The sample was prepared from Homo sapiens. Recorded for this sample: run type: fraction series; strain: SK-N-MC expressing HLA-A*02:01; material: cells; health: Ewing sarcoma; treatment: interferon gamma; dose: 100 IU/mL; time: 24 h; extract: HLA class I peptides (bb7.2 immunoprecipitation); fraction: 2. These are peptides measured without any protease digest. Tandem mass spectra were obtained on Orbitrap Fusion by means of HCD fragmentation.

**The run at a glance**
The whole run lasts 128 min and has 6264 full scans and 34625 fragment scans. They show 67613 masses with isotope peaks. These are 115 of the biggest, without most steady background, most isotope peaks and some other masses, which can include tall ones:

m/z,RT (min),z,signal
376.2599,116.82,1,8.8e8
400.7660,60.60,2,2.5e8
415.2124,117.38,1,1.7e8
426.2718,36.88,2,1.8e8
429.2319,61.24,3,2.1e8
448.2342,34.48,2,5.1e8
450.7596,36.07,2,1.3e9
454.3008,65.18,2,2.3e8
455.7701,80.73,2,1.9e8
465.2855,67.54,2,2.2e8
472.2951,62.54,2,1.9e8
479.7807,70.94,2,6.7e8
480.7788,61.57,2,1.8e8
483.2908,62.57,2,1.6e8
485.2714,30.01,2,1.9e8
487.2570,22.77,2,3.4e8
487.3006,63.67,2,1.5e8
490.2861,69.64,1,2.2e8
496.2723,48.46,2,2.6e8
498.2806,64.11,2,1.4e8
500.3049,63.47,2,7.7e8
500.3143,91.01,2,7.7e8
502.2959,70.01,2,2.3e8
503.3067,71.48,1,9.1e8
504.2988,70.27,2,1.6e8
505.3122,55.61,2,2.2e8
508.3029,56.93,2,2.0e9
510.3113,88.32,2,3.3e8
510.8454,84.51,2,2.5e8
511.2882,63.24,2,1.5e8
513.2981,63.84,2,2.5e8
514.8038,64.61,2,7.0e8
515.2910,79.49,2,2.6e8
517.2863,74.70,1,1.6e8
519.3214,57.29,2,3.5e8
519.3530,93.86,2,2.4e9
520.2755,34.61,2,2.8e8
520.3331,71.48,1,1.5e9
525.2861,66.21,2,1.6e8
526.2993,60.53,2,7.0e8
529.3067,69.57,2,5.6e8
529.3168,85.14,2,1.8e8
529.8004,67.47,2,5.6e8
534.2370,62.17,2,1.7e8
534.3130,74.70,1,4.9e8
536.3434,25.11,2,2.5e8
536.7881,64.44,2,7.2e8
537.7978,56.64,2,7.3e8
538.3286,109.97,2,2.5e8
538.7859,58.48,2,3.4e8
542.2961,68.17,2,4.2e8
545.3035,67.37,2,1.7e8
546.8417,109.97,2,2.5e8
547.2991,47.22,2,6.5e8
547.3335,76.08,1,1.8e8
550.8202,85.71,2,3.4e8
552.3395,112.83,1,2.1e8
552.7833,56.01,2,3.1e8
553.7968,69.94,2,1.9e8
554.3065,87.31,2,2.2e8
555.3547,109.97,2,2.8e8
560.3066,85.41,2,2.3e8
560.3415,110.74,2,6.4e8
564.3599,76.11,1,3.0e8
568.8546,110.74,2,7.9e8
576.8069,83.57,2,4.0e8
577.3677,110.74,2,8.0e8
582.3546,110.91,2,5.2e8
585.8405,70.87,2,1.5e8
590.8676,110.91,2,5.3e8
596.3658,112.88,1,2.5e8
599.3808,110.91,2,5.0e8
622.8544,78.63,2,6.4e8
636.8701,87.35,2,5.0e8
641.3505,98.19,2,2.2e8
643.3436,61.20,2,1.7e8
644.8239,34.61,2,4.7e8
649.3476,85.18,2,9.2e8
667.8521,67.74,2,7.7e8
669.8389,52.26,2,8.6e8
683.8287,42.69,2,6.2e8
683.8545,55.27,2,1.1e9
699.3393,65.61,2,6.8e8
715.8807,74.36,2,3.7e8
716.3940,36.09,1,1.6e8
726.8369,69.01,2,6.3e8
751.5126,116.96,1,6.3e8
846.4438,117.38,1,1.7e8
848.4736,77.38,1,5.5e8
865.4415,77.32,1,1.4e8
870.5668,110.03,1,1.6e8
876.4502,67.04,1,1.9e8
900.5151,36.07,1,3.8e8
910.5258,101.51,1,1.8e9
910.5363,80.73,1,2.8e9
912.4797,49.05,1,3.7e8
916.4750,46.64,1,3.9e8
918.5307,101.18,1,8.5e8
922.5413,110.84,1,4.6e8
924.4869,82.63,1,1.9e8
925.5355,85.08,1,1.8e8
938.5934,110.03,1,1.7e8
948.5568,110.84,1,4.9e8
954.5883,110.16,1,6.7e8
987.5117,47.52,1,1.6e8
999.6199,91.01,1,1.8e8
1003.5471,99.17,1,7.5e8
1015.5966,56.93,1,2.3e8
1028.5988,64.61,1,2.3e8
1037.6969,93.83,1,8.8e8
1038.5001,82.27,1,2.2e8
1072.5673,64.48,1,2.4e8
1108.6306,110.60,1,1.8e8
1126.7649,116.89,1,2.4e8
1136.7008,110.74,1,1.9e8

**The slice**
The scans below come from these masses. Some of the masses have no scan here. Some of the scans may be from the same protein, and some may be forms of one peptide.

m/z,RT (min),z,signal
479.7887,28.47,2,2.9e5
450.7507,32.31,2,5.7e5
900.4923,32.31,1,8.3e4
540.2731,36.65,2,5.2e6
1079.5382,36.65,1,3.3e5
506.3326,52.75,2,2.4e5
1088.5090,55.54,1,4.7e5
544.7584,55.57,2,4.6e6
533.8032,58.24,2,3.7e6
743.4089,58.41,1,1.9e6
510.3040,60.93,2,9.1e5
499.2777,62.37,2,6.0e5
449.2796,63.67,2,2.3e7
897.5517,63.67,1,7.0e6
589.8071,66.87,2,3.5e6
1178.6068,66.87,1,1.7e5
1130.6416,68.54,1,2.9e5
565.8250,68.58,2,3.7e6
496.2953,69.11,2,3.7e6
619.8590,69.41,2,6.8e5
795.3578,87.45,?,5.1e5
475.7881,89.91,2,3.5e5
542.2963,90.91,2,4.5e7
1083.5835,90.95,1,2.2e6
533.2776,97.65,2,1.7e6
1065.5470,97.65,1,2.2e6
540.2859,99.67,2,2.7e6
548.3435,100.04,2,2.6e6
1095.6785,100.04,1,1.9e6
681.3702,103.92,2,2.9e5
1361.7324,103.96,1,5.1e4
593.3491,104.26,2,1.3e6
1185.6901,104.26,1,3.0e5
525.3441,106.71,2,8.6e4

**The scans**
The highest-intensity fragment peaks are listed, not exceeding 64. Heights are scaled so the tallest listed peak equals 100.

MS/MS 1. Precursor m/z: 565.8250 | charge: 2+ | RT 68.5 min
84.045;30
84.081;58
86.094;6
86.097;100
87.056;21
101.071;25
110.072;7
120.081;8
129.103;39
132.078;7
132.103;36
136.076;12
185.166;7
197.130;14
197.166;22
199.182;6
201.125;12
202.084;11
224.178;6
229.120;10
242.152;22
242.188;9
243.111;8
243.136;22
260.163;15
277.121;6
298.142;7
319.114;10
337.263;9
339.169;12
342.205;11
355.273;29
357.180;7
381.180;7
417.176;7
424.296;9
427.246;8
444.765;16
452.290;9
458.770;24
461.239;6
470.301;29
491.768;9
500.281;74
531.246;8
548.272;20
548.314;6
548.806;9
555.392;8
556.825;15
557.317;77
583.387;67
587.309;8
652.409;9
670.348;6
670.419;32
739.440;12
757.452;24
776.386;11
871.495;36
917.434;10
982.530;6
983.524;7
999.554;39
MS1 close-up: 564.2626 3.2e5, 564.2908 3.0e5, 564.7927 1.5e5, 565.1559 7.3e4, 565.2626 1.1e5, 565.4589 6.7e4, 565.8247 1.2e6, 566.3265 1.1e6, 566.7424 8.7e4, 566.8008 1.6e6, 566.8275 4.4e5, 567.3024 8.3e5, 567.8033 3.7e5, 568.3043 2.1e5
Peak labels:
m/z 84.045: imm(Q-17)
m/z 84.081: imm(K-17)
m/z 86.097: imm(L/I)
m/z 87.056: imm(N)
m/z 101.071: imm(Q)
m/z 132.103: y1
m/z 201.125: int LS
m/z 202.084: int SN
m/z 224.178: b2-18
m/z 229.120: int LD
m/z 242.152: y2-18
m/z 242.188: b2
m/z 243.111: int NQ
m/z 243.136: y2-17
m/z 260.163: y2
m/z 337.263: b3-18
m/z 342.205: int LLD
m/z 355.273: b3
m/z 357.180: y3-17
m/z 417.176: int SSNQ
m/z 427.246: b8-18^2
m/z 452.290: b4-18
m/z 461.239: y4
m/z 470.301: b4
m/z 491.768: b9-17^2
m/z 500.281: b9^2
m/z 531.246: y5-17
m/z 548.272: y5
m/z 555.392: a5
m/z 556.825: parent-18^2
m/z 557.317: parent-17^2
m/z 583.387: b5
m/z 652.409: b6-18
m/z 670.419: b6
m/z 739.440: b7-18
m/z 757.452: b7
m/z 776.386: y7
m/z 871.495: b8
m/z 982.530: b9-17
m/z 999.554: b9
Rank 1: KLLDLSSNQL (99%)

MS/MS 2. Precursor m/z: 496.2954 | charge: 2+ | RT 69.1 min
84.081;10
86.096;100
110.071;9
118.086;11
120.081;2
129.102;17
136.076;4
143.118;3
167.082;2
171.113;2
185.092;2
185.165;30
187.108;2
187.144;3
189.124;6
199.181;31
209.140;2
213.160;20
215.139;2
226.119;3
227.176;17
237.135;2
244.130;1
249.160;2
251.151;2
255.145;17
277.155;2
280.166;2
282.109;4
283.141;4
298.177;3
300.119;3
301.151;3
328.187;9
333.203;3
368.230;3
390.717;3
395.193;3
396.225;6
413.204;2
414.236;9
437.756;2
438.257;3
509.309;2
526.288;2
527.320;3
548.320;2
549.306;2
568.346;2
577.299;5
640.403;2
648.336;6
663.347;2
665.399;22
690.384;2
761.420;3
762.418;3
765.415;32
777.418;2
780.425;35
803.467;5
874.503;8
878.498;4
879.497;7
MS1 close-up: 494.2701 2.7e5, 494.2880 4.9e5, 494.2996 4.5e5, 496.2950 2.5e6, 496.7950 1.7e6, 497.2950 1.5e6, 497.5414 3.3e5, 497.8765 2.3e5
Peak labels:
m/z 84.081: imm(K-17)
m/z 86.096: imm(L/I)
m/z 118.086: y1
m/z 136.076: imm(Y)
m/z 171.113: y2-18
m/z 189.124: y2
m/z 199.181: a2
m/z 227.176: b2
m/z 244.130: int DK
m/z 249.160: int LY-28
m/z 277.155: int LY
m/z 301.151: int GDK
m/z 414.236: int LGDK
m/z 437.756: b8^2
m/z 509.309: b5-18
m/z 527.320: b5
m/z 640.403: b6
m/z 690.384: y6-18
m/z 765.415: y7
m/z 803.467: b7
m/z 874.503: b8
m/z 878.498: y8
Rank 1: LLGDKLYAV (99%)
Another precursor seems to contribute: IVDPSLIHV (2+, m/z 496.79): b2 213.160, y2 255.145, b3 328.187, y3 368.230, y5 568.346, y6 665.399, y7 780.425, y8 879.497

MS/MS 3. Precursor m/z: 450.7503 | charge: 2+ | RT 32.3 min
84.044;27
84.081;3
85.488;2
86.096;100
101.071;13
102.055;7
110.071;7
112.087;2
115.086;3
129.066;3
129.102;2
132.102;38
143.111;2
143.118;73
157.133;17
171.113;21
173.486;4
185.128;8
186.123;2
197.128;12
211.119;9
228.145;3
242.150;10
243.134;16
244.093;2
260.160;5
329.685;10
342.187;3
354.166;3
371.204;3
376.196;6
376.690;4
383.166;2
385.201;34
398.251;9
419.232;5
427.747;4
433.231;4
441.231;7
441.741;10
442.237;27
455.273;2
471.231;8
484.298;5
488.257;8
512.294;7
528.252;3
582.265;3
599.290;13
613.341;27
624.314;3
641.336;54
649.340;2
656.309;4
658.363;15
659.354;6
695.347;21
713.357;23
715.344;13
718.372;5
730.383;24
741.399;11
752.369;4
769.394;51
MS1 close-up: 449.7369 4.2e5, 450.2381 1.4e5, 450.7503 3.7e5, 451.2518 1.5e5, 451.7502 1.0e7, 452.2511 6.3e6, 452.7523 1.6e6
Peak labels:
m/z 84.044: imm(E-18)
m/z 86.096: imm(L/I)
m/z 101.071: imm(Q)
m/z 102.055: imm(E)
m/z 112.087: imm(R-17)
m/z 132.102: y1
m/z 143.118: a2
m/z 157.133: int LA-28
m/z 171.113: b2
m/z 185.128: int LA
m/z 228.145: int AR
m/z 242.150: b3
m/z 243.134: y2-17
m/z 244.093: int GGE
m/z 260.160: y2
m/z 342.187: int ARGG
m/z 376.196: b8-18^2
m/z 376.690: b8-17^2
m/z 385.201: b8^2
m/z 398.251: b4
m/z 441.741: parent-18^2
m/z 442.237: parent-17^2
m/z 455.273: b5
m/z 484.298: a6
m/z 512.294: b6
m/z 613.341: a7
m/z 624.314: b7-17
m/z 641.336: b7
m/z 713.357: y7-17
m/z 730.383: y7
m/z 741.399: a8
m/z 752.369: b8-17
m/z 769.394: b8
Rank 1: GLARGGEQL (99%)

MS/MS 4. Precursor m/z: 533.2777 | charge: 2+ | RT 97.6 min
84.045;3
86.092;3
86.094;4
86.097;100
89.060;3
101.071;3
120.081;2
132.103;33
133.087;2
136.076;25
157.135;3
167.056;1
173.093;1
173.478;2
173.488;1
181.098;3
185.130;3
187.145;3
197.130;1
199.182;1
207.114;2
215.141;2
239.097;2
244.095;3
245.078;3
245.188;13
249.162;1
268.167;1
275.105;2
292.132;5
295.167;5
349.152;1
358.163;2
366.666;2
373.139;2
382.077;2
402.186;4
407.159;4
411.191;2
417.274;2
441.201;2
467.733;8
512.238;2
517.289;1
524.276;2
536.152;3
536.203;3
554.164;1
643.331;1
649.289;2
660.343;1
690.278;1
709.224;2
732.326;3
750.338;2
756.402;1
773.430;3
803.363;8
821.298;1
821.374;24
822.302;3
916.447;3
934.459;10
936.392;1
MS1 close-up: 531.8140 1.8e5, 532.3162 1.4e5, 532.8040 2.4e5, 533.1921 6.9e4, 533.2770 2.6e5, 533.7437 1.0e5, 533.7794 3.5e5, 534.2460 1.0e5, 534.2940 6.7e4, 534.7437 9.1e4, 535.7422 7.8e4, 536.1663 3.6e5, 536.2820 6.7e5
Peak labels:
m/z 84.045: imm(E-18)
m/z 86.097: imm(L/I)
m/z 101.071: imm(Q)
m/z 132.103: y1
m/z 136.076: imm(Y)
m/z 157.135: int AL-28
m/z 173.093: int TA
m/z 185.130: int AL
m/z 187.145: int LT-28
m/z 197.130: int LT-18
m/z 215.141: int LT
m/z 244.095: int QD
m/z 245.078: int DE
m/z 245.188: y2
m/z 275.105: b2-17
m/z 292.132: b2
m/z 358.163: int DEL
m/z 373.139: int QDE
m/z 407.159: b3
m/z 417.274: y4
m/z 524.276: parent-18^2
m/z 536.203: b4
m/z 649.289: b5
m/z 732.326: b6-18
m/z 750.338: b6
m/z 803.363: b7-18
m/z 821.374: b7
m/z 916.447: b8-18
m/z 934.459: b8
Rank 1: YQDELTALL (99%)

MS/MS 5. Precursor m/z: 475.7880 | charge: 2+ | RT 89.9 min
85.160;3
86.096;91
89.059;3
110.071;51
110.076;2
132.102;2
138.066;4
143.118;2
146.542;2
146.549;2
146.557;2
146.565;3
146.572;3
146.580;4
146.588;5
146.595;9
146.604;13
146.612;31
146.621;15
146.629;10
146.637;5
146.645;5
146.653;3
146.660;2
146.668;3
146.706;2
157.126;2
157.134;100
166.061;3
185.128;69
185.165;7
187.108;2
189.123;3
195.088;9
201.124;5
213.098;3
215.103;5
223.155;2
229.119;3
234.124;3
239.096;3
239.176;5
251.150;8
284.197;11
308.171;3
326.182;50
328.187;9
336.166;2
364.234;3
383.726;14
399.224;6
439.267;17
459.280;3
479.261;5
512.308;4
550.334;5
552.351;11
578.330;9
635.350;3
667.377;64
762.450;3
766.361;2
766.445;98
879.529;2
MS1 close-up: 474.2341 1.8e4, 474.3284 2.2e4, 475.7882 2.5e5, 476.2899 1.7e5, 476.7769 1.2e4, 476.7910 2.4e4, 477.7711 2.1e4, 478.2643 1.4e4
Peak labels:
m/z 86.096: imm(L/I)
m/z 110.071: imm(H)
m/z 157.134: a2
m/z 185.128: b2
m/z 187.108: int DV-28
m/z 189.123: y2
m/z 201.124: int ID-28
m/z 215.103: int DV
m/z 223.155: int IH-28
m/z 229.119: int ID
m/z 251.150: int IH
m/z 308.171: y3-18
m/z 326.182: y3
m/z 328.187: int IDV
m/z 364.234: int IIH
m/z 383.726: y7^2
m/z 399.224: b4
m/z 439.267: y4
m/z 512.308: b5
m/z 552.351: y5
m/z 762.450: b7
m/z 766.445: y7
m/z 879.529: y8
Rank 1: AIDVIIHVA (80%); AIVDHLVAL (15%)
The fragments do not clearly separate these candidates.

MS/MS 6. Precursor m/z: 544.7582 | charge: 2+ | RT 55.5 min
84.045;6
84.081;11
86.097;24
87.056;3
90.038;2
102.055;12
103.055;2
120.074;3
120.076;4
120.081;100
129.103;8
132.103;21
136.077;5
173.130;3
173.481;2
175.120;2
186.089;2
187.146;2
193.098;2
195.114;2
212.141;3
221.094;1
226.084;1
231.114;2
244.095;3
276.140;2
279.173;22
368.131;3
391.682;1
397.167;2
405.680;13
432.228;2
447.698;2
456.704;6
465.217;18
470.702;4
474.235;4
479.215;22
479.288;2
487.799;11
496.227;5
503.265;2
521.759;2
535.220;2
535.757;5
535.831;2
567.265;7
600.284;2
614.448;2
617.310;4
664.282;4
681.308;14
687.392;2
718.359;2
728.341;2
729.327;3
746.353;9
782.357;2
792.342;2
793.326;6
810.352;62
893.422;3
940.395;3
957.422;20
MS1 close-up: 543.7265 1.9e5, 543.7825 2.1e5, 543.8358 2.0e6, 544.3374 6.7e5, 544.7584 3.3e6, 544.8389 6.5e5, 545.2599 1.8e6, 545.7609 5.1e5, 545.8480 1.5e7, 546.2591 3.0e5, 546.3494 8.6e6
Peak labels:
m/z 84.045: imm(E-18)
m/z 84.081: imm(K-17)
m/z 86.097: imm(L/I)
m/z 87.056: imm(N)
m/z 102.055: imm(E)
m/z 120.081: imm(F)
m/z 132.103: y1
m/z 136.077: imm(Y)
m/z 186.089: int AN
m/z 193.098: int GY-28
m/z 212.141: b2-64
m/z 221.094: int GY
m/z 226.084: int NE-18
m/z 244.095: int NE
m/z 276.140: b2
m/z 279.173: y2
m/z 368.131: int M(+15.99)GY
m/z 397.167: b7-17^2
m/z 405.680: b7^2
m/z 432.228: b4-64
m/z 470.702: b8-17^2
m/z 479.215: b8^2
m/z 496.227: b4
m/z 503.265: b5-64
m/z 535.757: parent-18^2
m/z 567.265: b5
m/z 617.310: b6-64
m/z 664.282: b6-17
m/z 681.308: b6
m/z 746.353: b7-64
m/z 782.357: a7
m/z 792.342: b7-18
m/z 793.326: b7-17
m/z 810.352: b7
m/z 893.422: b8-64
m/z 940.395: b8-17
m/z 957.422: b8
Rank 1: KM(+15.99)GYANEFL (99%)

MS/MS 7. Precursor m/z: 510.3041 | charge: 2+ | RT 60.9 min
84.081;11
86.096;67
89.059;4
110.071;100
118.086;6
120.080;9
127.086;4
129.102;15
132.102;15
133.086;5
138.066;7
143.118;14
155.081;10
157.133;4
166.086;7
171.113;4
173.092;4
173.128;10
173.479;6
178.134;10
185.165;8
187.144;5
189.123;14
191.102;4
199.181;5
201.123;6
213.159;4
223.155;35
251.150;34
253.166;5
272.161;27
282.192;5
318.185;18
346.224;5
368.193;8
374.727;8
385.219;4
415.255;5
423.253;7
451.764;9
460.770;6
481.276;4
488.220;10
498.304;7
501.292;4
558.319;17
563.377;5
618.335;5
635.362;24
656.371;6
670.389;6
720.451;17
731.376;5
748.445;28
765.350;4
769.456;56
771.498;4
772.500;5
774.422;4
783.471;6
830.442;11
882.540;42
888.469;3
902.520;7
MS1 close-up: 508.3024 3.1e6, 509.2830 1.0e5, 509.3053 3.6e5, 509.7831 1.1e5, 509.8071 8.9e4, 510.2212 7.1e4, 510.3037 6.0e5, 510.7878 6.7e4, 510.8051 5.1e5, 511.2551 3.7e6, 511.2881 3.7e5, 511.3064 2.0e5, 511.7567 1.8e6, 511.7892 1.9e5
Peak labels:
m/z 86.096: imm(L/I)
m/z 110.071: imm(H)
m/z 118.086: y1
m/z 127.086: int PG-28
m/z 155.081: int PG
m/z 223.155: a2
m/z 251.150: b2
m/z 272.161: y3
m/z 318.185: b5^2
m/z 346.224: b3-18
m/z 374.727: b6^2
m/z 385.219: int LRD
m/z 423.253: b7^2
m/z 451.764: b8^2
m/z 498.304: int LLRD
m/z 618.335: b5-17
m/z 635.362: b5
m/z 656.371: y6
m/z 720.451: a6
m/z 748.445: b6
m/z 769.456: y7
m/z 882.540: y8
m/z 902.520: b8
Rank 1: HLLRDLPGV (99%)

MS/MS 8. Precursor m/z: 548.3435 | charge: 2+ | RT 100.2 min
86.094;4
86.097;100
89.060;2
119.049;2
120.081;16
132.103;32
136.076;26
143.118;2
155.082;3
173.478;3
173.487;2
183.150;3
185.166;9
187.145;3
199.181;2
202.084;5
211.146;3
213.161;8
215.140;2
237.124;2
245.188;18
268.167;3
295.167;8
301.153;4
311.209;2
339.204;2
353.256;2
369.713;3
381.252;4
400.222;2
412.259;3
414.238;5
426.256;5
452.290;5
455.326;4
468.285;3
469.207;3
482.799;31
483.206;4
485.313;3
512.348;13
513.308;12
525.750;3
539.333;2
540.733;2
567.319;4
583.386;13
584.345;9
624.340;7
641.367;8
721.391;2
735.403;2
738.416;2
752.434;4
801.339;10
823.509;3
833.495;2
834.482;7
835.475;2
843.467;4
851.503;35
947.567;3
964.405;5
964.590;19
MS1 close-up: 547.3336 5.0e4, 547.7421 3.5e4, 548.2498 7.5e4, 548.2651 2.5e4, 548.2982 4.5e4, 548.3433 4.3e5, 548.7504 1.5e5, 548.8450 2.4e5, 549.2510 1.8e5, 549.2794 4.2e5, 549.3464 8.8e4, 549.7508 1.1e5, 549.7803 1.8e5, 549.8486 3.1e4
Peak labels:
m/z 86.097: imm(L/I)
m/z 132.103: y1
m/z 155.082: int GP
m/z 183.150: int PL-28
m/z 185.166: a2
m/z 202.084: int SN
m/z 211.146: int PL
m/z 213.161: b2
m/z 245.188: y2
m/z 268.167: int GPL
m/z 301.153: int SNV
m/z 339.204: int AGPL
m/z 381.252: int GPLL
m/z 414.238: b4
m/z 455.326: y4
m/z 485.313: a5
m/z 512.348: y5
m/z 513.308: b5
m/z 567.319: b6-17
m/z 583.386: y6
m/z 584.345: b6
m/z 624.340: b7-17
m/z 641.367: b7
m/z 721.391: b8-17
m/z 738.416: b8
m/z 823.509: a9
m/z 833.495: b9-18
m/z 834.482: b9-17
m/z 851.503: b9
m/z 947.567: b10-17
m/z 964.590: b10
Rank 1: VLSNVAGPLLL (99%)

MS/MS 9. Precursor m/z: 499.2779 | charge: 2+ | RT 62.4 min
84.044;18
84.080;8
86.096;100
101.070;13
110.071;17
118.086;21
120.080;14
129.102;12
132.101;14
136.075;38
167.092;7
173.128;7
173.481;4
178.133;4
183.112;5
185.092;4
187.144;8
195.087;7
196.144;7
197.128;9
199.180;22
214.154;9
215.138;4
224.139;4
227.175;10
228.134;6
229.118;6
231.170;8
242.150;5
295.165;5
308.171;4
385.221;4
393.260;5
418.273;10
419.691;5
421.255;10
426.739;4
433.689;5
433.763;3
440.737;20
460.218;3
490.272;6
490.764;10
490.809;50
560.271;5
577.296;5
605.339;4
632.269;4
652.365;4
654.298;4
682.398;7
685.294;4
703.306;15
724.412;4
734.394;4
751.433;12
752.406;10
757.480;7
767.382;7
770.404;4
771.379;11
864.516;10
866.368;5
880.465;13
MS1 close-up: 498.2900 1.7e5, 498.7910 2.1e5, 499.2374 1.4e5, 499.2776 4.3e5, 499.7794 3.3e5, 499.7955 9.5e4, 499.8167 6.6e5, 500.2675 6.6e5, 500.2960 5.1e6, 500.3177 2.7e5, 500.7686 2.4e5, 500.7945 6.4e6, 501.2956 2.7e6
Peak labels:
m/z 84.044: imm(Q-17)
m/z 86.096: imm(L/I)
m/z 101.070: imm(Q)
m/z 110.071: imm(H)
m/z 118.086: y1
m/z 120.080: imm(F)
m/z 167.092: int GH-28
m/z 185.092: int PS
m/z 195.087: int GH
m/z 199.180: a2
m/z 227.175: b2
m/z 228.134: y2-18
m/z 229.118: y2-17
m/z 308.171: int LGH
m/z 393.260: a4
m/z 421.255: b4
m/z 440.737: b8^2
m/z 460.218: int PSFQ
m/z 490.272: parent-18^2
m/z 490.764: parent-17^2
m/z 560.271: y5-17
m/z 577.296: y5
m/z 605.339: b6
m/z 724.412: a7
m/z 734.394: b7-18
m/z 752.406: b7
m/z 771.379: y7
m/z 880.465: b8
Rank 1: LLGHPSFQV (98%)

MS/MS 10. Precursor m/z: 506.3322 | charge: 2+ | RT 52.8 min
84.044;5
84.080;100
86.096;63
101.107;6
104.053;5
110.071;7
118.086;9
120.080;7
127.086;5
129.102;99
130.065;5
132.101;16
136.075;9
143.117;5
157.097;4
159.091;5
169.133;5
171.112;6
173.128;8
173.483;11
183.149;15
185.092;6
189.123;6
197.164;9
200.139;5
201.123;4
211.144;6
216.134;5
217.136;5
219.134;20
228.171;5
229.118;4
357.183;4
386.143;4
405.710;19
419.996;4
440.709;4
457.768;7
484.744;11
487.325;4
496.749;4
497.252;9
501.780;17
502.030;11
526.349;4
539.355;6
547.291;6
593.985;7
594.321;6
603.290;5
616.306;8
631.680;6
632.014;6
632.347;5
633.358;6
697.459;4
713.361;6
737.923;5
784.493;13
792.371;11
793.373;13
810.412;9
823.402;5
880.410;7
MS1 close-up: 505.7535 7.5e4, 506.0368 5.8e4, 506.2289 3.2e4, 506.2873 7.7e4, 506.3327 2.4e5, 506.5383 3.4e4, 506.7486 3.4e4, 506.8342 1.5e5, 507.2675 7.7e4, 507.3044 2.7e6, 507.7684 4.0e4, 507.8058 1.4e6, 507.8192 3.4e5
Peak labels:
m/z 84.080: imm(K-17)
m/z 86.096: imm(L/I)
m/z 101.107: a1
m/z 132.101: y1
m/z 211.144: b2-17
m/z 228.171: b2
m/z 229.118: y2-17
m/z 487.325: y4
m/z 697.459: y6
m/z 784.493: y7
Rank 1: KVSPIKINL (98%)

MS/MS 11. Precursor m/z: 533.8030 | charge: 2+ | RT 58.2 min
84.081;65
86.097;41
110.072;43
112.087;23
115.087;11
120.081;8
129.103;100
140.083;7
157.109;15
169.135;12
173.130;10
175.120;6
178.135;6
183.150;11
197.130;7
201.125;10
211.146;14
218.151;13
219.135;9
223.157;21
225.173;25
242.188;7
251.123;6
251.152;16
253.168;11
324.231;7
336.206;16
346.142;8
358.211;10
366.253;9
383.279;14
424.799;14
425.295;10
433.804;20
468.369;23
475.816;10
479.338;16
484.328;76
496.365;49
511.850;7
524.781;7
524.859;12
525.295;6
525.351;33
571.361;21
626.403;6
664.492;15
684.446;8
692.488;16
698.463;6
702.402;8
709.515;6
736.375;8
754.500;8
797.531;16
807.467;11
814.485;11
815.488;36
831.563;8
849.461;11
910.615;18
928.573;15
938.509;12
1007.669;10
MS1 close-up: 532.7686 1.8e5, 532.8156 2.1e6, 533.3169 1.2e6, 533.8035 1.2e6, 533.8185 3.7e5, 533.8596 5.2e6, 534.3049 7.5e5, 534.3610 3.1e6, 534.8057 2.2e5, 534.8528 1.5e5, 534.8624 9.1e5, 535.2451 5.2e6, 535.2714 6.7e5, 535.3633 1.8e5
Peak labels:
m/z 84.081: imm(K-17)
m/z 86.097: imm(L/I)
m/z 120.081: imm(F)
m/z 201.125: y2-17
m/z 218.151: y2
m/z 525.295: parent-17^2
m/z 736.375: b6
m/z 807.467: y7
m/z 849.461: b7
m/z 938.509: y8
Rank 1: KMFESILKA (90%)

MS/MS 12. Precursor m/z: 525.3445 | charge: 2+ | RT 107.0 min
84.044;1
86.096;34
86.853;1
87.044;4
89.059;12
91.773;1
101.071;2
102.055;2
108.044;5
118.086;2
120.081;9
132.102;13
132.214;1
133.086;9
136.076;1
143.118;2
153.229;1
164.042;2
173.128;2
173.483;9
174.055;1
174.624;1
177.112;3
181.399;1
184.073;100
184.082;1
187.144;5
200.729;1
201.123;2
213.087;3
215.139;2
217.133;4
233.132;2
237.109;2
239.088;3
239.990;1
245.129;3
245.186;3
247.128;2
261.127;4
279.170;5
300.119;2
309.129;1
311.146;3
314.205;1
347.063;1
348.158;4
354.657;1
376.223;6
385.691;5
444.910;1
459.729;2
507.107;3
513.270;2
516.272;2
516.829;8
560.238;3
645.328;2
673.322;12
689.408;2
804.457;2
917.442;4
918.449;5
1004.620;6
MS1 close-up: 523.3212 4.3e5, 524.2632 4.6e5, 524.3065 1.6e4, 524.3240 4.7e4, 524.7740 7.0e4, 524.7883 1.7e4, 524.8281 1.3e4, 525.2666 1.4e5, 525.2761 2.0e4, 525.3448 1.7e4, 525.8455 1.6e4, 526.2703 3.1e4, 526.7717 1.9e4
Peak labels: none
Rank 1: not identified
Part of the spectrum fits: M(+15.99)ISPDLPFL (2+, m/z 524.77): y1 132.102, b2 261.127, y2 279.170, b3 348.158, y3 376.223, b5 560.238, b6 673.322, b8 917.442

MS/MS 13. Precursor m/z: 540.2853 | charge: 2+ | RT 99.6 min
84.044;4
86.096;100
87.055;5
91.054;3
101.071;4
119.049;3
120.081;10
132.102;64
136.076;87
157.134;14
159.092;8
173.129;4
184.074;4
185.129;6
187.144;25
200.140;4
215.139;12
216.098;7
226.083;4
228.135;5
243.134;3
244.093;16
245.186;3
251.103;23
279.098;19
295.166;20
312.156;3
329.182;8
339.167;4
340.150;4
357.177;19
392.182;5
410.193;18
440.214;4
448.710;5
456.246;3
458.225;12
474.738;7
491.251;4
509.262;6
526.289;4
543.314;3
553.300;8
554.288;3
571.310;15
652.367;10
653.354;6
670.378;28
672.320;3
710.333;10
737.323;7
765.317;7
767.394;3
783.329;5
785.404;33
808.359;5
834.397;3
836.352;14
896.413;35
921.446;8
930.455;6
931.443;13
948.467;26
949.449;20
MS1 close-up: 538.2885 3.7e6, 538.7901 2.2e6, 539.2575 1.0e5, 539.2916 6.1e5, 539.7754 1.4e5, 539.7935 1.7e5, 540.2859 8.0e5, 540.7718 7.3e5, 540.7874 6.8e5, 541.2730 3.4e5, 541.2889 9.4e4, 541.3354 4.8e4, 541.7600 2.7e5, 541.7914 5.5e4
Peak labels:
m/z 84.044: imm(E-18)
m/z 86.096: imm(L/I)
m/z 87.055: imm(N)
m/z 132.102: y1
m/z 136.076: imm(Y)
m/z 187.144: a2
m/z 200.140: int LN-28
m/z 215.139: b2
m/z 216.098: int NE-28
m/z 226.083: int NE-18
m/z 228.135: int LN
m/z 243.134: int EL
m/z 244.093: int NE
m/z 251.103: int DY-28
m/z 279.098: int DY
m/z 295.166: y2
m/z 312.156: b3-17
m/z 329.182: b3
m/z 339.167: int LNE-18
m/z 357.177: int LNE
m/z 392.182: y3-18
m/z 410.193: y3
m/z 440.214: b4-18
m/z 456.246: int NELV
m/z 458.225: b4
m/z 491.251: y4-18
m/z 509.262: y4
m/z 543.314: a5
m/z 553.300: b5-18
m/z 554.288: b5-17
m/z 571.310: b5
m/z 652.367: b6-18
m/z 653.354: b6-17
m/z 670.378: b6
m/z 767.394: b7-18
m/z 785.404: b7
m/z 930.455: b8-18
m/z 931.443: b8-17
m/z 948.467: b8
Rank 1: TLNELVDYI (55%); ITNEIVDYI (40%)
The fragments do not clearly separate these candidates.

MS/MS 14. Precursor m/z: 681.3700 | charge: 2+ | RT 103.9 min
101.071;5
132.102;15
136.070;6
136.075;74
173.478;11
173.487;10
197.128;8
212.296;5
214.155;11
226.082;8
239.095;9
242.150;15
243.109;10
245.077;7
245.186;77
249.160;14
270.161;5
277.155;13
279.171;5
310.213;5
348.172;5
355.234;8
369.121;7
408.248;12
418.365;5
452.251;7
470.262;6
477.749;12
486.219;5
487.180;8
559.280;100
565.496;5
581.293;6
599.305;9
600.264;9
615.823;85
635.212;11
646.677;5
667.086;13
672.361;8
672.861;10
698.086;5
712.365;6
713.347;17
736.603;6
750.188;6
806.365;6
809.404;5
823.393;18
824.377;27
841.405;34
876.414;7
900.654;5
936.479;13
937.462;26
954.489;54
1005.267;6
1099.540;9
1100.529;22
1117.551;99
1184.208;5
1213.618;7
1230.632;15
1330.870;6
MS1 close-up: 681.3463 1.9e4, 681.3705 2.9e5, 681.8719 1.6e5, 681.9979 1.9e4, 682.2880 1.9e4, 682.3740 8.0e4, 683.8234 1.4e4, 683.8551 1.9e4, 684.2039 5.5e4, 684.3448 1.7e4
Peak labels:
m/z 101.071: a1
m/z 132.102: y1
m/z 136.075: imm(Y)
m/z 214.155: a2
m/z 242.150: b2
m/z 243.109: int NQ
m/z 245.077: int DE
m/z 245.186: y2
m/z 249.160: int LY-28
m/z 277.155: int LY
m/z 355.234: b3
m/z 408.248: y3
m/z 452.251: b4-18
m/z 470.262: b4
m/z 487.180: int DENQ
m/z 581.293: b5-18
m/z 599.305: b5
m/z 672.361: parent-18^2
m/z 672.861: parent-17^2
m/z 713.347: b6
m/z 823.393: b7-18
m/z 824.377: b7-17
m/z 841.405: b7
m/z 936.479: b8-18
m/z 937.462: b8-17
m/z 954.489: b8
m/z 1099.540: b9-18
m/z 1100.529: b9-17
m/z 1117.551: b9
m/z 1213.618: b10-17
m/z 1230.632: b10
Rank 1: QLIDENQLYLI (99%)

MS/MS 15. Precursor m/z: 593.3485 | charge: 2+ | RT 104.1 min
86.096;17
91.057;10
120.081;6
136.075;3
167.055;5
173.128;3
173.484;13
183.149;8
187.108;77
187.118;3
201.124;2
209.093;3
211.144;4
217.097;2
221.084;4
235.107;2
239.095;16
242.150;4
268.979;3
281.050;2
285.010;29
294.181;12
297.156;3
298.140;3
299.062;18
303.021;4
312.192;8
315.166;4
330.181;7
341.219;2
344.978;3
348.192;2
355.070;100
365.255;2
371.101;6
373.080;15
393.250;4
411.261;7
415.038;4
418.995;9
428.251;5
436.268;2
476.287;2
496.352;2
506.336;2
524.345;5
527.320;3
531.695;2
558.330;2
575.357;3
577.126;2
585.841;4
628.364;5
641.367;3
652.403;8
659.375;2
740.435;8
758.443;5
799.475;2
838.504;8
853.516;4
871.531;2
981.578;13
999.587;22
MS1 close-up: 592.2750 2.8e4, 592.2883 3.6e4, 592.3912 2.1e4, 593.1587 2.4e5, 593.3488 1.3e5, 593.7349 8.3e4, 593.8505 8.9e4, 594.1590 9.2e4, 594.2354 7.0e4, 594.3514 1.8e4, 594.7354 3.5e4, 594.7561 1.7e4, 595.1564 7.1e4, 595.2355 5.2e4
Peak labels:
m/z 86.096: imm(L/I)
m/z 120.081: imm(F)
m/z 187.108: y2
m/z 217.097: b2-18
m/z 235.107: b2
m/z 294.181: int PIT-18
m/z 297.156: y3-18
m/z 298.140: y3-17
m/z 312.192: int PIT
m/z 315.166: y3
m/z 330.181: b3-18
m/z 341.219: int VLQ
m/z 348.192: b3
m/z 411.261: int SIPI
m/z 428.251: y4
m/z 524.345: int PITVL
m/z 527.320: y5
m/z 558.330: b5
m/z 628.364: y6
m/z 641.367: b6-18
m/z 652.403: int PITVLQ
m/z 659.375: b6
m/z 740.435: b7-18
m/z 758.443: b7
m/z 838.504: y8
m/z 853.516: b8-18
m/z 871.531: b8
m/z 981.578: b9-18
m/z 999.587: b9
Rank 1: FSIPITVLQPA (99%)

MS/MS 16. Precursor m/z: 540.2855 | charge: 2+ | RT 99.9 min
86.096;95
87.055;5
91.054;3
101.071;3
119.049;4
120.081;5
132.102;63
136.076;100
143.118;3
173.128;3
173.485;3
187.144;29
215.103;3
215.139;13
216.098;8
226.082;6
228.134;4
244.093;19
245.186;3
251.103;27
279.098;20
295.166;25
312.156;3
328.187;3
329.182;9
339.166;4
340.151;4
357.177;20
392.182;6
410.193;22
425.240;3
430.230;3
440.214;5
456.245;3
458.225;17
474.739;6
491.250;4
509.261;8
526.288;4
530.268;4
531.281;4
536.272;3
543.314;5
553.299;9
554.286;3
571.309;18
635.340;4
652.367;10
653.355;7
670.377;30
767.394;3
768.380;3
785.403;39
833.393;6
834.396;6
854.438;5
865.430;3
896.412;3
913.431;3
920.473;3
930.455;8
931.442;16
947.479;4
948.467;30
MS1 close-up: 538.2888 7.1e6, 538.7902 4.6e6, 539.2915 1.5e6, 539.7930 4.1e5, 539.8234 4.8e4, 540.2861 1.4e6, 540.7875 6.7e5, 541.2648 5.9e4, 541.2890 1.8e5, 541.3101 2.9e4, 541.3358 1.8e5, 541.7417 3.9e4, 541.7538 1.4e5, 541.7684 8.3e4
Peak labels:
m/z 86.096: imm(L/I)
m/z 87.055: imm(N)
m/z 132.102: y1
m/z 136.076: imm(Y)
m/z 187.144: a2
m/z 215.103: int VD
m/z 215.139: b2
m/z 216.098: int NE-28
m/z 226.082: int NE-18
m/z 228.134: int LN
m/z 244.093: int NE
m/z 251.103: int DY-28
m/z 279.098: int DY
m/z 295.166: y2
m/z 312.156: b3-17
m/z 328.187: int LVD
m/z 329.182: b3
m/z 339.166: int LNE-18
m/z 357.177: int LNE
m/z 392.182: y3-18
m/z 410.193: y3
m/z 430.230: a4
m/z 440.214: b4-18
m/z 456.245: int NELV
m/z 458.225: b4
m/z 491.250: y4-18
m/z 509.261: y4
m/z 531.281: parent-18^2
m/z 543.314: a5
m/z 553.299: b5-18
m/z 554.286: b5-17
m/z 571.309: b5
m/z 652.367: b6-18
m/z 653.355: b6-17
m/z 670.377: b6
m/z 767.394: b7-18
m/z 768.380: b7-17
m/z 785.403: b7
m/z 865.430: y7
m/z 920.473: a8
m/z 930.455: b8-18
m/z 931.442: b8-17
m/z 948.467: b8
Rank 1: TLNELVDYI (55%); ITNEIVDYI (45%)
The fragments do not clearly separate these candidates.

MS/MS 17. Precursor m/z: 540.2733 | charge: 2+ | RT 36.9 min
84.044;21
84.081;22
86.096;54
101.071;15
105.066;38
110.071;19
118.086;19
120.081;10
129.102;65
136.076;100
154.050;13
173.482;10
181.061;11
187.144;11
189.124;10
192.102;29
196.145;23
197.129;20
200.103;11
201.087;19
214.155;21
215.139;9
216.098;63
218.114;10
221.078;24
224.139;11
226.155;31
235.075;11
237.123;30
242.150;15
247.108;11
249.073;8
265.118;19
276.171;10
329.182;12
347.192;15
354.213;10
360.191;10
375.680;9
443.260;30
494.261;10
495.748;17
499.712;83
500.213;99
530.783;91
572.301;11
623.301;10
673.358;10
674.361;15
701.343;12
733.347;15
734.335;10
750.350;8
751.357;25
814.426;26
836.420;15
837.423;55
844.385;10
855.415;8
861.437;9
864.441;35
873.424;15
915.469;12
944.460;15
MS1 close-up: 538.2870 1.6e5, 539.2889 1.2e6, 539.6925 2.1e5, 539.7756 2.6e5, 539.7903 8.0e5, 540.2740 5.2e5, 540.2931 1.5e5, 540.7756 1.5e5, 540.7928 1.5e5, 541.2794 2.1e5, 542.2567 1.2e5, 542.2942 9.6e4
Peak labels:
m/z 84.044: imm(E-18)
m/z 84.081: imm(K-17)
m/z 86.096: imm(L/I)
m/z 101.071: imm(Q)
m/z 120.081: imm(F)
m/z 201.087: y2-18
m/z 216.098: b2
m/z 329.182: b3
m/z 347.192: y3
m/z 494.261: y4
m/z 495.748: b8^2
m/z 623.301: y5
m/z 733.347: b6
m/z 734.335: y6-17
m/z 751.357: y6
m/z 861.437: b7
m/z 864.441: y7
Rank 1: SQIQEFKEA (99%)
Another precursor seems to contribute: YTLEEPKQA (2+, m/z 539.78): y2 218.114, b2 265.118, y4 443.260, y5 572.301, y6 701.343, y7 814.426

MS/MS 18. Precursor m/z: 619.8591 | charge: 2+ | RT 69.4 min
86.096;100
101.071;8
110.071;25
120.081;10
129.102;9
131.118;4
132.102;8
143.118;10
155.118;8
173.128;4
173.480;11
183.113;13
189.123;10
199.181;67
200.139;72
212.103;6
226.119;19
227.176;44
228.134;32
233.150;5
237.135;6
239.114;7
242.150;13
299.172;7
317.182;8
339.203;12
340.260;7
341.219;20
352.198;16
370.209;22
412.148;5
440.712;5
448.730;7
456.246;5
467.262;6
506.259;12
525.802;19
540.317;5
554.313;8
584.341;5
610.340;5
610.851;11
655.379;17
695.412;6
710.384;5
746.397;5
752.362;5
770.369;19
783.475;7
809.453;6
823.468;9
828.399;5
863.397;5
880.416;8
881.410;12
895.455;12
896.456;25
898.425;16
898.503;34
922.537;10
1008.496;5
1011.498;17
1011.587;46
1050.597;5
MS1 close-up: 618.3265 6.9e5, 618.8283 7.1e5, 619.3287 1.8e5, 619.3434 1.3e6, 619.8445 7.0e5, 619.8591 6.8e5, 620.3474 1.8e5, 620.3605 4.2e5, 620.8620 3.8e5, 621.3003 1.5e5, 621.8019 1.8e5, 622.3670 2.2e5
Peak labels:
m/z 86.096: imm(L/I)
m/z 101.071: imm(Q)
m/z 132.102: y1
m/z 189.123: y2
m/z 200.139: a2
m/z 226.119: int PQ
m/z 228.134: b2
m/z 242.150: int QL
m/z 299.172: y3-18
m/z 317.182: y3
m/z 339.203: int PQL
m/z 341.219: b3
m/z 456.246: b4
m/z 467.262: int PQLQ
m/z 525.802: b9^2
m/z 554.313: b10^2
m/z 584.341: b5
m/z 610.851: parent-18^2
m/z 655.379: y6
m/z 783.475: y7
m/z 809.453: b7
m/z 898.503: y8
m/z 922.537: b8
m/z 1011.587: y9
m/z 1050.597: b9
Rank 1: NLLDKPQLQGI (99%)
Another precursor seems to contribute: LLIQDDAVHTL (2+, m/z 619.34): b2 227.176, y2 233.150, b3 340.260, y3 370.209, y5 540.317, y7 770.369, y8 898.425

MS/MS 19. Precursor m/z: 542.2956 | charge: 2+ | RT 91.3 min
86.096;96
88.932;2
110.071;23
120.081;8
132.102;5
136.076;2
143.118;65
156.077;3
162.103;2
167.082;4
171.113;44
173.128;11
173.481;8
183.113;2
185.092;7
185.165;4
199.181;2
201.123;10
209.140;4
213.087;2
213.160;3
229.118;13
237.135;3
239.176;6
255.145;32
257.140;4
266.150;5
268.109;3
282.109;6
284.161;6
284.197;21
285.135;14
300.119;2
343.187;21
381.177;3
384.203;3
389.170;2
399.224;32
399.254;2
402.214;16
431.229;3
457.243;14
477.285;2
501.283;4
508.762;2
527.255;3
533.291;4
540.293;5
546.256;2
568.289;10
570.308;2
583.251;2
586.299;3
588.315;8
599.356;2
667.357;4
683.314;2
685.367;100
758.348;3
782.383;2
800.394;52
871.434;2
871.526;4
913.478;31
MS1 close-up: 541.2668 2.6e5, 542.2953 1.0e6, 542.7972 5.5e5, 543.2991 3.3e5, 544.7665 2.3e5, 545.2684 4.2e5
Peak labels:
m/z 86.096: imm(L/I)
m/z 110.071: imm(H)
m/z 120.081: imm(F)
m/z 143.118: a2
m/z 167.082: int PS-18
m/z 171.113: b2
m/z 185.092: int PS
m/z 201.123: int LD-28
m/z 213.087: int DP
m/z 229.118: int LD
m/z 237.135: y2-18
m/z 255.145: y2
m/z 257.140: int FH-28
m/z 266.150: int PSV-18
m/z 282.109: int DPS-18
m/z 284.161: int PSV
m/z 284.197: b3
m/z 285.135: int FH
m/z 300.119: int DPS
m/z 343.187: y6^2
m/z 384.203: y3-18
m/z 399.224: b4
m/z 402.214: y3
m/z 431.229: int PSVF
m/z 457.243: y8^2
m/z 501.283: y4
m/z 533.291: parent-18^2
m/z 568.289: int PSVFH
m/z 570.308: y5-18
m/z 588.315: y5
m/z 667.357: y6-18
m/z 685.367: y6
m/z 782.383: y7-18
m/z 800.394: y7
m/z 913.478: y8
Rank 1: GLLDPSVFHV (99%)

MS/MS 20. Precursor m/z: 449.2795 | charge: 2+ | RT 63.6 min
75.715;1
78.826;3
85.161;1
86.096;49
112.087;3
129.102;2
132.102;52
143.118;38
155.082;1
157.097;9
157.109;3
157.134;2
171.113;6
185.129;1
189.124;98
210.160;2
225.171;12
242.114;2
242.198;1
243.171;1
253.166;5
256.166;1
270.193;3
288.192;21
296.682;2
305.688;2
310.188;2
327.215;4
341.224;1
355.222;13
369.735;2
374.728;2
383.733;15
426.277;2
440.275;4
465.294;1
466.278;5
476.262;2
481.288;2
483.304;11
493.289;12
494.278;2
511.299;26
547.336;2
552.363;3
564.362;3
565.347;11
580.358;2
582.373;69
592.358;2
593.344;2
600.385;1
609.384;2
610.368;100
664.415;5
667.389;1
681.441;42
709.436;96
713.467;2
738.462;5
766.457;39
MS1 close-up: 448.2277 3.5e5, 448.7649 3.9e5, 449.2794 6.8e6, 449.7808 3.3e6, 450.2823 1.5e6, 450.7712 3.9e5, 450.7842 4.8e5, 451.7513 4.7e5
Peak labels:
m/z 86.096: imm(L/I)
m/z 112.087: imm(R-17)
m/z 129.102: int VG-28
m/z 132.102: y1
m/z 155.082: int GP
m/z 157.097: int VG
m/z 171.113: y2-18
m/z 189.124: y2
m/z 242.114: int GPS
m/z 242.198: a2
m/z 253.166: b2-17
m/z 256.166: int VVG
m/z 270.193: b2
m/z 288.192: y3
m/z 296.682: b6-18^2
m/z 305.688: b6^2
m/z 310.188: b3-17
m/z 327.215: b3
m/z 355.222: b7^2
m/z 374.728: b8-18^2
m/z 383.733: b8^2
m/z 440.275: parent-18^2
m/z 483.304: a5
m/z 493.289: b5-18
m/z 494.278: b5-17
m/z 511.299: b5
m/z 582.373: a6
m/z 592.358: b6-18
m/z 593.344: b6-17
m/z 610.368: b6
m/z 681.441: a7
m/z 709.436: b7
m/z 738.462: a8
m/z 766.457: b8
Rank 1: RLGPSVVGL (99%)

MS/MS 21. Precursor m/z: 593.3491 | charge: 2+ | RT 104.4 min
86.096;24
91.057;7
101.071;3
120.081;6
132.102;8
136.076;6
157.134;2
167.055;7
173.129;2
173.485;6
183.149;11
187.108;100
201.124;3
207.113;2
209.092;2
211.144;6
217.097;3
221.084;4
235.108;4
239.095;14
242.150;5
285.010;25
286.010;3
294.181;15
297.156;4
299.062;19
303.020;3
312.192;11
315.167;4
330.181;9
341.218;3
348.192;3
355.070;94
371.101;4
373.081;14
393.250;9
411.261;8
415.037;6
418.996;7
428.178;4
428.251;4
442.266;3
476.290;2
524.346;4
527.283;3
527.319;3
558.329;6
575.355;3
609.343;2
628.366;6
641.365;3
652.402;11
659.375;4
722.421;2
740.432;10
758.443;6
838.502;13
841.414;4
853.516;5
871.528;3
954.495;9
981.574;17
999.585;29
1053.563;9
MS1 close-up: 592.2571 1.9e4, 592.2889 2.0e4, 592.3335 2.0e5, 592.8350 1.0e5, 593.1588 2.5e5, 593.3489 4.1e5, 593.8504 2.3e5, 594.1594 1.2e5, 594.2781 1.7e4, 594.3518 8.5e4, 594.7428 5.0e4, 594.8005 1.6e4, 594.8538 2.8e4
The same precursor as scan 15 and at about the same time. Shared peaks include that scan's b8, b9, y2, y3, y4, y5, y6 and y8.
Peak labels:
m/z 86.096: imm(L/I)
m/z 101.071: imm(Q)
m/z 120.081: imm(F)
m/z 173.129: int SI-28
m/z 183.149: int IP-28
m/z 187.108: y2
m/z 201.124: int SI
m/z 207.113: a2
m/z 211.144: int IP
m/z 217.097: b2-18
m/z 235.108: b2
m/z 242.150: int LQ
m/z 294.181: int PIT-18
m/z 297.156: y3-18
m/z 312.192: int PIT
m/z 315.167: y3
m/z 330.181: b3-18
m/z 341.218: int VLQ
m/z 348.192: b3
m/z 411.261: int SIPI
m/z 428.251: y4
m/z 442.266: int TVLQ
m/z 524.346: int PITVL
m/z 527.319: y5
m/z 558.329: b5
m/z 628.366: y6
m/z 641.365: b6-18
m/z 652.402: int PITVLQ
m/z 659.375: b6
m/z 740.432: b7-18
m/z 758.443: b7
m/z 838.502: y8
m/z 853.516: b8-18
m/z 871.528: b8
m/z 981.574: b9-18
m/z 999.585: b9
Rank 1: FSIPITVLQPA (99%)

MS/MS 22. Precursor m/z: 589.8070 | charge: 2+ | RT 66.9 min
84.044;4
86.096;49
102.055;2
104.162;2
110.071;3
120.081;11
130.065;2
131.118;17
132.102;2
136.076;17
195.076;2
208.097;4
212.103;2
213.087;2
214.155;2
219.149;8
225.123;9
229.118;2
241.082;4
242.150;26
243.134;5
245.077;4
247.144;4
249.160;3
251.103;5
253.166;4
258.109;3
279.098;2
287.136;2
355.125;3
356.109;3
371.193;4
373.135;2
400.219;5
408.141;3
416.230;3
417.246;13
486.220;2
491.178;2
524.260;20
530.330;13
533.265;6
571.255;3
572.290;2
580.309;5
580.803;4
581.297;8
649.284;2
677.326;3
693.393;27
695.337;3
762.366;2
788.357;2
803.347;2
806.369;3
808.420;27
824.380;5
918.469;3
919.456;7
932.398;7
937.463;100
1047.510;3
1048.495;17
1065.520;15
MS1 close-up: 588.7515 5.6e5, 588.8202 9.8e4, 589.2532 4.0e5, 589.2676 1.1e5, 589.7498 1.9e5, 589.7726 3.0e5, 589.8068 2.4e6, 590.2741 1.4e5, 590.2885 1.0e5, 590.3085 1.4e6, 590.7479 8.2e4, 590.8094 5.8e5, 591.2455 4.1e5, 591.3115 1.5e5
Peak labels:
m/z 84.044: imm(E-18)
m/z 86.096: imm(L/I)
m/z 102.055: imm(E)
m/z 132.102: y1
m/z 136.076: imm(Y)
m/z 214.155: a2
m/z 225.123: b2-17
m/z 242.150: b2
m/z 243.134: y2-18
m/z 245.077: int ED
m/z 251.103: int DY-28
m/z 258.109: int QE
m/z 279.098: int DY
m/z 355.125: int QED-18
m/z 371.193: b3
m/z 373.135: int QED
m/z 400.219: y3-17
m/z 408.141: int EDY
m/z 417.246: y3
m/z 486.220: b4
m/z 524.260: b8^2
m/z 530.330: y4
m/z 533.265: y8^2
m/z 580.803: parent-18^2
m/z 581.297: parent-17^2
m/z 649.284: b5
m/z 693.393: y5
m/z 762.366: b6
m/z 808.420: y6
m/z 918.469: b7
m/z 919.456: y7-18
m/z 937.463: y7
m/z 1047.510: b8
m/z 1048.495: y8-17
m/z 1065.520: y8
Rank 1: IQEDYLREL (99%)

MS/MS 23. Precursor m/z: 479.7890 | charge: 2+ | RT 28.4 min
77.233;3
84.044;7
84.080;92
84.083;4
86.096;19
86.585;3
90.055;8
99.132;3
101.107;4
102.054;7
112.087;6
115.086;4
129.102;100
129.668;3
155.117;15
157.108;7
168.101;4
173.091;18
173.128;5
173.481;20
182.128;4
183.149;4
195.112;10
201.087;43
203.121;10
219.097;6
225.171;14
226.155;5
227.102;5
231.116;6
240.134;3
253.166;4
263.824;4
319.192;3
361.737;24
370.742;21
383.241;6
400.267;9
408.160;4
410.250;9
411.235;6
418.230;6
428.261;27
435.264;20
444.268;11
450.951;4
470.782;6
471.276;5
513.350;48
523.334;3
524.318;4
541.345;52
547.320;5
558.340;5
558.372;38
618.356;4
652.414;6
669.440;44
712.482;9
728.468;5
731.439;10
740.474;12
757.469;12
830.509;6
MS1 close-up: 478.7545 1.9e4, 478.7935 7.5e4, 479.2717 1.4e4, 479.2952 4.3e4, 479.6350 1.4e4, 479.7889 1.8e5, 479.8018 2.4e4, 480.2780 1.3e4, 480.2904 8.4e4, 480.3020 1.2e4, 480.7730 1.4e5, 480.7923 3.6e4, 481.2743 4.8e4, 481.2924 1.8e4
Peak labels:
m/z 84.044: imm(E-18)
m/z 84.080: imm(K-17)
m/z 86.096: imm(L/I)
m/z 90.055: y1
m/z 101.107: imm(K)
m/z 102.054: imm(E)
m/z 112.087: imm(R-17)
m/z 201.087: y2-18
m/z 219.097: y2
m/z 253.166: b2-17
m/z 361.737: b7-18^2
m/z 370.742: b7^2
m/z 400.267: a4
m/z 410.250: b4-18
m/z 411.235: b4-17
m/z 418.230: y4
m/z 428.261: b4
m/z 435.264: b8^2
m/z 470.782: parent-18^2
m/z 471.276: parent-17^2
m/z 513.350: a5
m/z 523.334: b5-18
m/z 524.318: b5-17
m/z 541.345: b5
m/z 652.414: b6-17
m/z 669.440: b6
m/z 712.482: a7
m/z 740.474: b7
Rank 1: RLASIKAEA (99%)

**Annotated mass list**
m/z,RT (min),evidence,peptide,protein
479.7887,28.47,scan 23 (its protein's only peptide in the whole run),RLASIKAEA,ZNF609 (rests on one peptide)
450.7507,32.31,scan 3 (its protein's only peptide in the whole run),GLARGGEQL,ATP6V1D (rests on one peptide)
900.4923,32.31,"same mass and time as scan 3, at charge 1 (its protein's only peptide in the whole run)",GLARGGEQL,ATP6V1D (rests on one peptide)
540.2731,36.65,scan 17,SQIQEFKEA,MYL12A (or a close relative)
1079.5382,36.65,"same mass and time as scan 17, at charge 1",SQIQEFKEA,MYL12A (or a close relative)
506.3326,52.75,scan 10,KVSPIKINL,ZHX3
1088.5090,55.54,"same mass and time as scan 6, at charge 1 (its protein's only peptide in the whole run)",KM(+15.99)GYANEFL,PHC3 (rests on one peptide)
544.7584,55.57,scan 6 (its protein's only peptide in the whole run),KM(+15.99)GYANEFL,PHC3 (rests on one peptide)
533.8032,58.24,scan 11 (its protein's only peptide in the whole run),KMFESILKA,ABCC4 (rests on one peptide)
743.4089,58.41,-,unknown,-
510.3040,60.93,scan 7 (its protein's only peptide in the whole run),HLLRDLPGV,IGHMBP2 (rests on one peptide)
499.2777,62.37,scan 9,LLGHPSFQV,NOC4L
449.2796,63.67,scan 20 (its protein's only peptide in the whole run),RLGPSVVGL,PDCD11 (rests on one peptide)
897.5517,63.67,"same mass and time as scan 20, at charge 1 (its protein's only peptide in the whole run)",RLGPSVVGL,PDCD11 (rests on one peptide)
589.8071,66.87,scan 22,IQEDYLREL,MYL12A (or a close relative)
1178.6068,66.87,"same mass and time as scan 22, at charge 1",IQEDYLREL,MYL12A (or a close relative)
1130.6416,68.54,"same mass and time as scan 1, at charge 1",KLLDLSSNQL,TBCE
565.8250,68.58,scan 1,KLLDLSSNQL,TBCE
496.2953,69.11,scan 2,LLGDKLYAV,KLHL5
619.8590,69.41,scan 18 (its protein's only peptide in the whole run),NLLDKPQLQGI,ARL8A (or a close relative) (rests on one peptide)
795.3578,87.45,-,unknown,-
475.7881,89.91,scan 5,AIDVIIHVA (uncertain),-
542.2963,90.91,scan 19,GLLDPSVFHV,NOC4L
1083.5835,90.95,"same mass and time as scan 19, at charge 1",GLLDPSVFHV,NOC4L
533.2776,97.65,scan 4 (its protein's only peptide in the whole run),YQDELTALL,AJUBA (rests on one peptide)
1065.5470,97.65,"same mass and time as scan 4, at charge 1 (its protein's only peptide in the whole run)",YQDELTALL,AJUBA (rests on one peptide)
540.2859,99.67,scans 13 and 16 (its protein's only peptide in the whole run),TLNELVDYI (uncertain),"PPP2R5E, if the peptide is right (rests on one peptide)"
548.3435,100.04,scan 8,VLSNVAGPLLL,TYSND1
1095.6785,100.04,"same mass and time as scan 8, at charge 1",VLSNVAGPLLL,TYSND1
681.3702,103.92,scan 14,QLIDENQLYLI,TBCE
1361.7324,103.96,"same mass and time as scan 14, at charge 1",QLIDENQLYLI,TBCE
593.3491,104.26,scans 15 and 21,FSIPITVLQPA,TYSND1
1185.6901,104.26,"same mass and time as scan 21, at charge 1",FSIPITVLQPA,TYSND1
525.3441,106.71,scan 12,unknown,-

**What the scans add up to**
- Scans 1 and 14: 2 peptides of Tubulin-specific chaperone E (TBCE, Q15813). These scans cover residues 255-273 of its 527 residues.
- Scans 8, 15 and 21: 2 peptides of Peroxisomal leader peptide-processing protease (TYSND1, Q2T9J0). These scans cover residues 242-252 and 515-525 of its 566 residues.
- Scans 9 and 19: 2 peptides of Nucleolar complex protein 4 homolog (NOC4L, Q9BVI4). These scans cover residues 106-114 and 332-341 of its 516 residues.
- Scans 17 and 22: 2 peptides of Myosin regulatory light chain 12A (MYL12A, P19105). These scans cover residues 28-36 and 117-125 of its 171 residues. Each could also come from a close relative.